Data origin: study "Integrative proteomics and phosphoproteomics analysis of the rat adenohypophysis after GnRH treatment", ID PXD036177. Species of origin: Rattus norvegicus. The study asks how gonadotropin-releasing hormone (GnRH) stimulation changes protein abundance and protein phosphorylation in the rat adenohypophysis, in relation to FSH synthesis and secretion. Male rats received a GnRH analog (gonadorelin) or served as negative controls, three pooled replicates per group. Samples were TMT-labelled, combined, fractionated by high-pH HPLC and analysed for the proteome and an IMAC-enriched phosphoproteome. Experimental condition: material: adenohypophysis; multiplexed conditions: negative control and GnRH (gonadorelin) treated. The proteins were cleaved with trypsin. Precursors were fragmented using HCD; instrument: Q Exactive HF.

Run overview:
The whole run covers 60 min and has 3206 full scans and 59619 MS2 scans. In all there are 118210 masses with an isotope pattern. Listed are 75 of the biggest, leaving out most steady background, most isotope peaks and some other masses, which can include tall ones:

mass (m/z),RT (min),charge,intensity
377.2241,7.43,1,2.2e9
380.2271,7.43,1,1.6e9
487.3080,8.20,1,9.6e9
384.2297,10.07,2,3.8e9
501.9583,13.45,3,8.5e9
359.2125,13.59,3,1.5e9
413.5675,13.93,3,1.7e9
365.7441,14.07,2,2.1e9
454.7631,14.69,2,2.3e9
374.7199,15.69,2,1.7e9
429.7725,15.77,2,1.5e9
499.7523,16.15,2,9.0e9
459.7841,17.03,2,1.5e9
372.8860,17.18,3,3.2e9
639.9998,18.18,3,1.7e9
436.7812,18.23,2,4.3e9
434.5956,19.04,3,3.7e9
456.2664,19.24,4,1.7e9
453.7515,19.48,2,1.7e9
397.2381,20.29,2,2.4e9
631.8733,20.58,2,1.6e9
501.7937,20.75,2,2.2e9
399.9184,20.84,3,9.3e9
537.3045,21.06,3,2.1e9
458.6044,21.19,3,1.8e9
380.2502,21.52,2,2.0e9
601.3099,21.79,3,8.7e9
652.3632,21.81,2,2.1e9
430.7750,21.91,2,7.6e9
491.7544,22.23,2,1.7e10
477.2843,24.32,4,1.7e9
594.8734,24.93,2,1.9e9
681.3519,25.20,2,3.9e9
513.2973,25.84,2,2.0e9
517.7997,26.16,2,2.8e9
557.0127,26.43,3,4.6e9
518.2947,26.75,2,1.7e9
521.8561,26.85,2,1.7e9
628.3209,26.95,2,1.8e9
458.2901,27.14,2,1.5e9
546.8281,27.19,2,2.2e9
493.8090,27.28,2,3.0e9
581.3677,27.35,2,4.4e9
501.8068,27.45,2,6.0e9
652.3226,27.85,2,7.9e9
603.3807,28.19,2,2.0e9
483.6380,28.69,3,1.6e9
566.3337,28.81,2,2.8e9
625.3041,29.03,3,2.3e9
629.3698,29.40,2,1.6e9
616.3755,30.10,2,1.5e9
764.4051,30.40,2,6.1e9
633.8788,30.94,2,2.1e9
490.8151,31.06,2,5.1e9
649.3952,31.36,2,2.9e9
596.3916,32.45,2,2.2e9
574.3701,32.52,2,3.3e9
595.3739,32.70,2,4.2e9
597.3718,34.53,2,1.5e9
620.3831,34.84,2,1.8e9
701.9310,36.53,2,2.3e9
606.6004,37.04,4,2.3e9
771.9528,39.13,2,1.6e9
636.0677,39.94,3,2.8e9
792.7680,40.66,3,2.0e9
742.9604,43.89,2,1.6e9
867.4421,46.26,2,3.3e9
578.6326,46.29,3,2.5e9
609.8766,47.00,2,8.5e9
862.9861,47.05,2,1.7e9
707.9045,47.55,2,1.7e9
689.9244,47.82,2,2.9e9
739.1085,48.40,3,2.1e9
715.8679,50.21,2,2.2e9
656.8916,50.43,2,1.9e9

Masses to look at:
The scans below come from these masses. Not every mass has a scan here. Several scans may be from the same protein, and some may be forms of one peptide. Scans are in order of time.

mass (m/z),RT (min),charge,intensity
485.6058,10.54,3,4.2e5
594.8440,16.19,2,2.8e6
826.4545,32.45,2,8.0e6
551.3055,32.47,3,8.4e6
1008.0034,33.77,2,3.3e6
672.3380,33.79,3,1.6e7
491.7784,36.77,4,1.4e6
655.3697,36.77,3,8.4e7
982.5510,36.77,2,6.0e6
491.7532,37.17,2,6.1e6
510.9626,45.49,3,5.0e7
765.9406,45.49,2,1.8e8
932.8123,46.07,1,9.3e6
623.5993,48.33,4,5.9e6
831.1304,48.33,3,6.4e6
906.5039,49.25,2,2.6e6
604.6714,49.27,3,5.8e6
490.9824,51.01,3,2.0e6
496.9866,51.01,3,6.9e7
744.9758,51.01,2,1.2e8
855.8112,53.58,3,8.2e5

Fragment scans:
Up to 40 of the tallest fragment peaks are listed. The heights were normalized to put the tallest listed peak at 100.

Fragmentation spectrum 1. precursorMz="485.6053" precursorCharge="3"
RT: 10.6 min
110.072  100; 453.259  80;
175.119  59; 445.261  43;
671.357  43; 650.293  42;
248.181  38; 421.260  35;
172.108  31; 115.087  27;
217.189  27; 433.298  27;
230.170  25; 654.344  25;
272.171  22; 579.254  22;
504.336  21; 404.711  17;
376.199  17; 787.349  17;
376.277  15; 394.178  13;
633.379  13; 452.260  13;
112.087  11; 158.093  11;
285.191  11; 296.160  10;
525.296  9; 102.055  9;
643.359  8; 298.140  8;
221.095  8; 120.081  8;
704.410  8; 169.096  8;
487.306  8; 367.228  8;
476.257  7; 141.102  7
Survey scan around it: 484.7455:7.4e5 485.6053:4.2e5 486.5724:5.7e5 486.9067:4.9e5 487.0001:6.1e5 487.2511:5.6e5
Best hit: [+229.1629]-HSAEPAEAGK[+229.1629] (0.99)
Annotation: imm(E) (102.055), imm(H) (110.072), intact tag (230.170), AEP internal (298.140), b1 (367.228), b5(2+) (376.199), y1 (376.277), y2 (433.298), y3-NH3 (487.306), y3 (504.336), b3 (525.296), y4 (633.379), b4 (654.344), y5 (704.410)

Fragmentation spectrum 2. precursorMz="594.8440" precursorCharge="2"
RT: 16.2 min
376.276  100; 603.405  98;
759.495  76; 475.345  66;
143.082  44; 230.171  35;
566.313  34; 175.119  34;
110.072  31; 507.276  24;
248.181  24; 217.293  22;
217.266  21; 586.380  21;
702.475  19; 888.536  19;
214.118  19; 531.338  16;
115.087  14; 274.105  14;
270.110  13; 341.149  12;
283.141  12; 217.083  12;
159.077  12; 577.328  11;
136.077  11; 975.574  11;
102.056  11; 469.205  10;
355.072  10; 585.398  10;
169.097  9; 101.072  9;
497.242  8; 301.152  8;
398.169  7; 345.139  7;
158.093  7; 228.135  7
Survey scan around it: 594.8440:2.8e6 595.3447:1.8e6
Best hit: AAASEGVQVK[+229.1629] (0.99)
Annotation: imm(Q) (101.072), imm(E) (102.056), a2 (115.087), b2 (143.082), AS internal (159.077), b3 (214.118), SE internal (217.083), VQ internal (228.135), intact tag (230.171), SEG internal (274.105), b4-H2O (283.141), b4 (301.152), ASEG internal (345.139), y1 (376.276), b6-H2O (469.205), y2 (475.345), y3-NH3 (586.380), y3 (603.405), y4 (702.475), y5 (759.495), y6 (888.536), y7 (975.574)

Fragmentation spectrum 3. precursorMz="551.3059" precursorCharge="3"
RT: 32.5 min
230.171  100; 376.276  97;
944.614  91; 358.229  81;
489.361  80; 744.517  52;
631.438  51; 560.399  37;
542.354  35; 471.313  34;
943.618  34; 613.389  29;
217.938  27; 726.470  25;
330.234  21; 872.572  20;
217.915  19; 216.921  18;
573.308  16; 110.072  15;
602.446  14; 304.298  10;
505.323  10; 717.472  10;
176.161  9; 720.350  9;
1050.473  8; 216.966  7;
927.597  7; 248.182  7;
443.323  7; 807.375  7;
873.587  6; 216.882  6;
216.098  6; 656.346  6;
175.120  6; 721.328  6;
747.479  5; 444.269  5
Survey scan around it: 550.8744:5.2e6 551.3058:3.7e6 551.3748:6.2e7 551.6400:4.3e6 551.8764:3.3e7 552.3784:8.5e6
Best hit: [+229.1629]-VDEM[+15.9949]SQDIIK[+229.1629] (0.99)
Annotation: intact tag (230.171), y1 (376.276), b2 (444.269), y2 (489.361), b3 (573.308), y3 (602.446), b4-CH4SO (656.346), y4 (717.472), b4 (720.350), b5 (807.375), b7 (1050.473)

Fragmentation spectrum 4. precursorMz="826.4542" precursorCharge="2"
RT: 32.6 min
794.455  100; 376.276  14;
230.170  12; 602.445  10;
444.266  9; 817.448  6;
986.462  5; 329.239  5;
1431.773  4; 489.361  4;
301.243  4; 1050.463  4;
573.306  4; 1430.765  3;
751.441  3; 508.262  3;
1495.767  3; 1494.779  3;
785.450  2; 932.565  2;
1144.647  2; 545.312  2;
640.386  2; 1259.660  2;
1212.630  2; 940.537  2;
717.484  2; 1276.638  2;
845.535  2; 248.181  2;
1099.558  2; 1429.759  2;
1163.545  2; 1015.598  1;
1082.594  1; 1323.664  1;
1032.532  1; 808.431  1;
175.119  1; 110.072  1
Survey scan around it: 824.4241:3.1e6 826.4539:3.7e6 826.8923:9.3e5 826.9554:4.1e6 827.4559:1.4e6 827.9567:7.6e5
The same neutral mass as scan 3, in a different charge state and at about the same time. Shared peaks include scan 3's b2, b3, b7, y1, y2 and y3.
Best hit: [+229.1629]-VDEM[+15.9949]SQDIIK[+229.1629] (0.99)
Annotation: intact tag (230.170), a1 (301.243), b1 (329.239), y1 (376.276), b2 (444.266), y2 (489.361), a3 (545.312), b3 (573.306), y3 (602.445), precursor-CH4SO(2+) (794.455), precursor-H2O(2+) (817.448), y5 (845.535), y6 (932.565), b7-CH4SO (986.462), y7-CH4SO (1015.598), b7 (1050.463), y8-CH4SO (1144.647), b8 (1163.545), b9-CH4SO (1212.630), b9 (1276.638), y9 (1323.664)

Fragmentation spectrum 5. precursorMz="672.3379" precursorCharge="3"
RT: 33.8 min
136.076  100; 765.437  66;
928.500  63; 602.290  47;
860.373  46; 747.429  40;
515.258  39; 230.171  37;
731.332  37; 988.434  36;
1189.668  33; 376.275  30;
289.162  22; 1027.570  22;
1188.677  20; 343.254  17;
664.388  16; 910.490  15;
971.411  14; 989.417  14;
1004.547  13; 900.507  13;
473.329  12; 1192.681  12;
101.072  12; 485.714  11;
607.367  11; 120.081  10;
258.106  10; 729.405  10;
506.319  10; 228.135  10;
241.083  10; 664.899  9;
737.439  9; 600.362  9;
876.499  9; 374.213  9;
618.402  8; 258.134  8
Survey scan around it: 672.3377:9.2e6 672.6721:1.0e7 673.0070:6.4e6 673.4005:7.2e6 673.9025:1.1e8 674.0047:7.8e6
Best hit: [+229.1629]-YLTGTYVQEESPEGGR (0.98)
Annotation: imm(Q) (101.072), imm(Y) (136.076), VQ internal (228.135), intact tag (230.171), y5(2+) (258.134), y3 (289.162), y9-H2O(2+) (485.714), b2 (506.319), y5 (515.258), y6 (602.290), b3 (607.367), b4 (664.388), y7 (731.332), a5 (737.439), b5-H2O (747.429), b5 (765.437), y8 (860.373), a6 (900.507), b6-H2O (910.490), b6 (928.500), y9-NH3 (971.411), y9 (988.434), b7 (1027.570)

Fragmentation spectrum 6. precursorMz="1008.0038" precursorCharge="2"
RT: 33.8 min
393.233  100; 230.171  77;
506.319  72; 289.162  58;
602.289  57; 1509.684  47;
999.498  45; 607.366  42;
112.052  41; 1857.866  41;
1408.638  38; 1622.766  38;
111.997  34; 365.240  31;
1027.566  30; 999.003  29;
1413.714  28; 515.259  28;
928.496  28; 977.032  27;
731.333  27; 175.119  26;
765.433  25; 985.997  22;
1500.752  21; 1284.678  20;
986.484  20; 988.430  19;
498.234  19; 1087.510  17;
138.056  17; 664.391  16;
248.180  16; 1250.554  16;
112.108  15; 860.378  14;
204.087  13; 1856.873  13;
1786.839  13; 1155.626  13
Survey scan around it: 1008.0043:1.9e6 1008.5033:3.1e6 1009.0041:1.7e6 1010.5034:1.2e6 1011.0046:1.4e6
Same neutral mass as scan 5, at another charge and at about the same time. Shared peaks include scan 5's b6, b7, y3, y5, y6, y7, y8 and y9.
Best hit: [+229.1629]-YLTGTYVQEESPEGGR (0.99)
Annotation: y1 (175.119), intact tag (230.171), y3 (289.162), a1 (365.240), b1 (393.233), y5-NH3 (498.234), b2 (506.319), y5 (515.259), y6 (602.289), b3 (607.366), b4 (664.391), y7 (731.333), b5 (765.433), y8 (860.378), b6 (928.496), y9 (988.430), precursor-H2O(2+) (999.003), precursor-NH3(2+) (999.498), b7 (1027.566), y10 (1087.510), b8 (1155.626), y11 (1250.554), b9 (1284.678), y13 (1408.638), b10 (1413.714), b11 (1500.752), y14 (1509.684), y15 (1622.766)

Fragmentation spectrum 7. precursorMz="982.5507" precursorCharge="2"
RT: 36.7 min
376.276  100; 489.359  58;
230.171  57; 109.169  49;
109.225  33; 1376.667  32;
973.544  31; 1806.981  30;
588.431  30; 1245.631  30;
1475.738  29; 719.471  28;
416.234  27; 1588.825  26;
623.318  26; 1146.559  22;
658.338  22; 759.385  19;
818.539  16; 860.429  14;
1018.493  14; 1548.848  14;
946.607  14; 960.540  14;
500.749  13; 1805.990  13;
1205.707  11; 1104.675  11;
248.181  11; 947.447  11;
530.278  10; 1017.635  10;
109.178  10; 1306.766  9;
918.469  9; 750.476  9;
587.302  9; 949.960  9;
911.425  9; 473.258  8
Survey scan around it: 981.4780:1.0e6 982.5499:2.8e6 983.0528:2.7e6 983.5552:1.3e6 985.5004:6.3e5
Best hit: [+229.1629]-GEGGGATTSAQVMVIK[+229.1629] (0.99)
Annotation: intact tag (230.171), y1 (376.276), b2 (416.234), b3 (473.258), y2 (489.359), b4 (530.278), b5 (587.302), y3 (588.431), b6 (658.338), y4 (719.471), b7 (759.385), y5 (818.539), b8 (860.429), y6 (946.607), precursor-H2O(2+) (973.544), y7 (1017.635), b10 (1018.493), y8 (1104.675), b11 (1146.559), y9 (1205.707), b12 (1245.631), y10 (1306.766), b13 (1376.667), b14 (1475.738), y14 (1548.848), b15 (1588.825)

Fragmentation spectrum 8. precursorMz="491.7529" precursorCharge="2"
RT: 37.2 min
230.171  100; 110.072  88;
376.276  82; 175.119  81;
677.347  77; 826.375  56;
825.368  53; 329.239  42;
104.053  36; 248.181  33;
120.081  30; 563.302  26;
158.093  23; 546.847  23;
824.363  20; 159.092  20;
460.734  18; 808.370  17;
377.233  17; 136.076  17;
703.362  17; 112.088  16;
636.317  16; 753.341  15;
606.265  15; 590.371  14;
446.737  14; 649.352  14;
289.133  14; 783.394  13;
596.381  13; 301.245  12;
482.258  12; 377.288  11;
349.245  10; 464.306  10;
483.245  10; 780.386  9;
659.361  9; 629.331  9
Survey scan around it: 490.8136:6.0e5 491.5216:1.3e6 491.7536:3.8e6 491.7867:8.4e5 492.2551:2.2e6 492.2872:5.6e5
Best hit: not identified

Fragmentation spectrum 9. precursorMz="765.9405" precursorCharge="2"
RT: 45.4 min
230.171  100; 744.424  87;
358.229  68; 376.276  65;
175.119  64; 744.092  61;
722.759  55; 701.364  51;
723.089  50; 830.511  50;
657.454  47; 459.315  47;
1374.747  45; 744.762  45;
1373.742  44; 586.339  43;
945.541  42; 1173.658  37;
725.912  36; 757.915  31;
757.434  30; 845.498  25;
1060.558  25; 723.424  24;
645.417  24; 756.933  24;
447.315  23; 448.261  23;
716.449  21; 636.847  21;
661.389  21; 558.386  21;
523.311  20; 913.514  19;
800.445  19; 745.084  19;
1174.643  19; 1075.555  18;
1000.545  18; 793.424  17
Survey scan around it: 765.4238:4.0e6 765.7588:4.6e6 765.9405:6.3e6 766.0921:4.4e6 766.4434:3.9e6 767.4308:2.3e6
Best hit: [+229.1629]-QIDDVLSVASVR (0.99)
Annotation: y1 (175.119), intact tag (230.171), b1 (358.229), b3 (586.339), b4 (701.364), precursor-H2O(2+) (756.933), precursor-NH3(2+) (757.434), b5 (800.445), y8 (830.511), b6 (913.514), y9 (945.541), b7 (1000.545), y10 (1060.558), y11 (1173.658)

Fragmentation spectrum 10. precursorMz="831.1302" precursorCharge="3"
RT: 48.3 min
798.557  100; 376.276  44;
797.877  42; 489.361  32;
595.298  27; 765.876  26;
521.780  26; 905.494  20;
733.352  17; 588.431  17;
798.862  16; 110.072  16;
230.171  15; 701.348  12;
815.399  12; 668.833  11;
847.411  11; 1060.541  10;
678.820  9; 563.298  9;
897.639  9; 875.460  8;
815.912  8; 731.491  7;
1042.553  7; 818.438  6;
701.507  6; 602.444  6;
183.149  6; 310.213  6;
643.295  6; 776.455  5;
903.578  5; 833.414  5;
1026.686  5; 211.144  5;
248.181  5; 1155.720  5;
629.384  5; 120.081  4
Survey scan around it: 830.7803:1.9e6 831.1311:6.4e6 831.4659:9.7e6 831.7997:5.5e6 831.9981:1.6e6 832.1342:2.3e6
Best hit: [+229.1629]-ANITFEHM[+15.9949]FEEVPIVIK[+229.1629] (0.99)
Annotation: imm(H) (110.072), imm(F) (120.081), PI-CO internal (183.149), PI internal (211.144), intact tag (230.171), VPI internal (310.213), y1 (376.276), y2 (489.361), b7(2+) (521.780), y3 (588.431), b8(2+) (595.298), b4 (629.384), b9(2+) (668.833), y4 (701.507), b10(2+) (733.352), b5 (776.455), b11(2+) (797.877), b12(2+) (847.411), y6 (897.639), b6 (905.494), y7 (1026.686), b7 (1042.553), y8 (1155.720)

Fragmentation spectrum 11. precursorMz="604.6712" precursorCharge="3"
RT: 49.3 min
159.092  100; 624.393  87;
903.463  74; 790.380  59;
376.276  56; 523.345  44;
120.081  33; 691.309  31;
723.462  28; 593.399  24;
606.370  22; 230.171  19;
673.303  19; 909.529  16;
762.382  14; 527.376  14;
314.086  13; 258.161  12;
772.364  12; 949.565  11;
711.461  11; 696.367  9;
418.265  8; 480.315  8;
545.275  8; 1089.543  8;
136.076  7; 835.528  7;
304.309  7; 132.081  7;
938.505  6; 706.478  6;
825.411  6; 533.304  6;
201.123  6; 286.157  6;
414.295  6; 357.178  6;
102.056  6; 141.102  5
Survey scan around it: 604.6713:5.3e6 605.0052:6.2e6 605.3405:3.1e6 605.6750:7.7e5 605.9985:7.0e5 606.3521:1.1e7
Best hit: [+229.1629]-DDGSSVIWVTFK[+229.1629] (0.99)
Annotation: imm(F) (120.081), imm(W) (159.092), VT internal (201.123), intact tag (230.171), WV-CO internal (258.161), WV internal (286.157), y1 (376.276), y2 (523.345), y3 (624.393), b5-H2O (673.303), b5 (691.309), y4 (723.462), a6 (762.382), b6-H2O (772.364), b6 (790.380), b7 (903.463), b8 (1089.543)

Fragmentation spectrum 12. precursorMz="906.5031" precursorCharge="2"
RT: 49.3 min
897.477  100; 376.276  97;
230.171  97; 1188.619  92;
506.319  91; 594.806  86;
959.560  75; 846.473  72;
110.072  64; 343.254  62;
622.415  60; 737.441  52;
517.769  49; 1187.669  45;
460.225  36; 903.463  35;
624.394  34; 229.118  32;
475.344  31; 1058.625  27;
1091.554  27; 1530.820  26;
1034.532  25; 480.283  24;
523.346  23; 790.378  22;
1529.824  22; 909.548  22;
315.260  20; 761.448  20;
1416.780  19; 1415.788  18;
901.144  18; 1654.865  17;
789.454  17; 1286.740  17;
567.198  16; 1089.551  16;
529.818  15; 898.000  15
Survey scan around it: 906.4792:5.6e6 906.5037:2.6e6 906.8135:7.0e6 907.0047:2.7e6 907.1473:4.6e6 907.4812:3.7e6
Same neutral mass as scan 11, at another charge and at about the same time. Recurring here: scan 11's b6, b7, b8, y1, y2 and y3.
Best hit: [+229.1629]-DDGSSVIWVTFK[+229.1629] (0.99)
Annotation: intact tag (230.171), y1 (376.276), b2 (460.225), y2-NH3 (506.319), y2 (523.346), y3 (624.394), b6 (790.378), precursor-NH3(2+) (898.000), b7 (903.463), y5 (909.548), b8 (1089.551), b9 (1188.619)
Probable second peptide in the scan: [+229.1629]-LYPWGIVEVENPGHC[+57.0215]DFVK[+229.1629]/3 at m/z 906.48, with y2 (475.344), y3 (622.415), y4 (737.441), b4 (789.454), b5 (846.473), y5 (897.477), b6 (959.560), y6 (1034.532), b7 (1058.625), y7 (1091.554), b8 (1187.669), b9 (1286.740), b10 (1415.788), b11 (1529.824)

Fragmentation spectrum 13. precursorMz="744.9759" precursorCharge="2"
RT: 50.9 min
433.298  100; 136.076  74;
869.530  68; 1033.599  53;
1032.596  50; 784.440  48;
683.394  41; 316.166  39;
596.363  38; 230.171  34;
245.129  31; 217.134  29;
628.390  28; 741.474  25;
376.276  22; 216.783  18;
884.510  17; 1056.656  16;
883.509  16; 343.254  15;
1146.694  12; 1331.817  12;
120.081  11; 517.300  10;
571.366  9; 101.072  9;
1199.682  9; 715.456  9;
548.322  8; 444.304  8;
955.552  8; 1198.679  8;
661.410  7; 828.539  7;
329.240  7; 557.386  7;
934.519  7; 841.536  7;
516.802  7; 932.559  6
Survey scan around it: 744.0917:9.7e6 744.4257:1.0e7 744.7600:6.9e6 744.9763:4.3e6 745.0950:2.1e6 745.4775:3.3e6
Best hit: [+229.1629]-LTLSALLDGK[+229.1629] (0.99)
Annotation: intact tag (230.171), b1 (343.254), y1 (376.276), y2 (433.298), b2 (444.304), y3 (548.322), b3 (557.386), y4 (661.410), b5 (715.456), b6 (828.539), y7 (932.559), b8 (1056.656), y9 (1146.694)
Probable second peptide in the scan: [+229.1629]-VLEGLQYPFAVTSYGK[+229.1629]/3 at m/z 744.09, with b3 (571.366), y3 (596.363), b4 (628.390), y4 (683.394), b5 (741.474), y5 (784.440), b6 (869.530), y6 (883.509), b7 (1032.596)

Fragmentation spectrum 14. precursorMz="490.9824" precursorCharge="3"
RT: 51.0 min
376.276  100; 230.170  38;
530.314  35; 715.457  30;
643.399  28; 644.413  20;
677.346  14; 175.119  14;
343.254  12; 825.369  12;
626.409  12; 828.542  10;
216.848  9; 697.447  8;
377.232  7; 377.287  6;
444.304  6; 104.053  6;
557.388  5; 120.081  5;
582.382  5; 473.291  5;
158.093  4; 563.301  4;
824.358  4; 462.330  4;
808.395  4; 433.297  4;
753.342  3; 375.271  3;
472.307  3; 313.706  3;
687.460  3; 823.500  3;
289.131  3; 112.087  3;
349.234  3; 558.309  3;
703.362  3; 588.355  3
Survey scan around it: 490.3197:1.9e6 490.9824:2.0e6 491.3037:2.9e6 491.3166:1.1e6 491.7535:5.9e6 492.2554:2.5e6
Relative to scan 13, this peptide measures about 18.01 Da lighter. Shared peaks include scan 13's b1, b2, b3, b5, b6, y1 and y2. Shifted by that mass: that scan's y3 to 530.314, y4 to 643.399.
Best hit: [+229.1629]-LTLSALLD[-18.0106]GK[+229.1629] (0.90)
Annotation: intact tag (230.170), b1 (343.254), y1 (376.276), y2 (433.297), b2 (444.304), y3 (530.314), b3 (557.388), b4-H2O (626.409), y4 (643.399), b4 (644.413), a5 (687.460), b5-H2O (697.447), b5 (715.457), b6 (828.542)

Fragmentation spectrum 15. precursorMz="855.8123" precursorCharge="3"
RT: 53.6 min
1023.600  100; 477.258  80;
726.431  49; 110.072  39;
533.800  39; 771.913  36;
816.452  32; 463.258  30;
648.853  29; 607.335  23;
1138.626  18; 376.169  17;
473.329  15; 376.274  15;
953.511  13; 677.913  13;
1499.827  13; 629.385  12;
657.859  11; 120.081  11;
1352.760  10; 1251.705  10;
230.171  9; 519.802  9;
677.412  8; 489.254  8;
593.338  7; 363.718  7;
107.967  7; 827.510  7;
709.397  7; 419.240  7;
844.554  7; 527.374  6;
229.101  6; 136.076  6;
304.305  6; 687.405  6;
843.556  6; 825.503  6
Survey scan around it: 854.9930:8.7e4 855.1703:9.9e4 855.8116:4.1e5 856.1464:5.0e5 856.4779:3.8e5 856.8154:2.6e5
Best hit: [+229.1629]-ALLC[+57.0215]EHLFTLDPTVPPLPFR (0.99)
Annotation: imm(H) (110.072), imm(F) (120.081), intact tag (230.171), y6(2+) (363.718), y3 (419.240), b6(2+) (477.258), b3 (527.374), b7(2+) (533.800), b8(2+) (607.335), b9-H2O(2+) (648.853), b9(2+) (657.859), b4 (687.405), y6-NH3 (709.397), y6 (726.431), b11(2+) (771.913), b5 (816.452), y7 (825.503), b6 (953.511), y9 (1023.600), y10 (1138.626), y11 (1251.705), y12 (1352.760), y13 (1499.827)

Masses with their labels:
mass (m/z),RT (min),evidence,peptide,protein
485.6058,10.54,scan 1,[+229.1629]-HSAEPAEAGK[+229.1629],Mecp2
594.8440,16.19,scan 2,AAASEGVQVK[+229.1629],Mecp2
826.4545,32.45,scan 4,[+229.1629]-VDEM[+15.9949]SQDIIK[+229.1629],Eif3h
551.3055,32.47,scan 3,[+229.1629]-VDEM[+15.9949]SQDIIK[+229.1629],Eif3h
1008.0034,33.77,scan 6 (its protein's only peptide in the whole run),[+229.1629]-YLTGTYVQEESPEGGR,Agap1 (rests on one peptide)
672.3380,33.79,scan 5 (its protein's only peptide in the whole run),[+229.1629]-YLTGTYVQEESPEGGR,Agap1 (rests on one peptide)
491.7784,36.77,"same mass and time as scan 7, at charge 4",[+229.1629]-GEGGGATTSAQVMVIK[+229.1629],Mecp2
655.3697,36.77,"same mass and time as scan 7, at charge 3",[+229.1629]-GEGGGATTSAQVMVIK[+229.1629],Mecp2
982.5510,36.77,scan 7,[+229.1629]-GEGGGATTSAQVMVIK[+229.1629],Mecp2
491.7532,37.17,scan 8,unassigned,-
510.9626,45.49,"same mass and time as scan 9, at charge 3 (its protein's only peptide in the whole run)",[+229.1629]-QIDDVLSVASVR,Akr1a1 (rests on one peptide)
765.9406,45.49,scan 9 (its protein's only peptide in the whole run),[+229.1629]-QIDDVLSVASVR,Akr1a1 (rests on one peptide)
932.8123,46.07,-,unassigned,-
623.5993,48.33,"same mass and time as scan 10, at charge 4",[+229.1629]-ANITFEHM[+15.9949]FEEVPIVIK[+229.1629],Eif3h
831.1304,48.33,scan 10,[+229.1629]-ANITFEHM[+15.9949]FEEVPIVIK[+229.1629],Eif3h
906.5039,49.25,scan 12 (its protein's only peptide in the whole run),[+229.1629]-DDGSSVIWVTFK[+229.1629],Cotl1 (rests on one peptide)
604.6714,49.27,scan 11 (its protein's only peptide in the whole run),[+229.1629]-DDGSSVIWVTFK[+229.1629],Cotl1 (rests on one peptide)
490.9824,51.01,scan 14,[+229.1629]-LTLSALLD[-18.0106]GK[+229.1629],Vdac1
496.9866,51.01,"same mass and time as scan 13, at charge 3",[+229.1629]-LTLSALLDGK[+229.1629],Vdac1
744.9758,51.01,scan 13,[+229.1629]-LTLSALLDGK[+229.1629],Vdac1
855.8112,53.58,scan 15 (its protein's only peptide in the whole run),[+229.1629]-ALLC[+57.0215]EHLFTLDPTVPPLPFR,Faah (rests on one peptide)

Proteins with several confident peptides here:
- Scans 1, 2 and 7: 3 peptides of Methyl-CpG-binding protein 2 (Mecp2, Q00566). These scans cover residues 52-61, 201-210 and 234-249 of its 492 residues.
- Scans 3, 4 and 10: 2 peptides of Eukaryotic translation initiation factor 3 subunit H (Eif3h, Q6P9U8). These scans cover residues 190-206 and 250-259 of its 352 residues.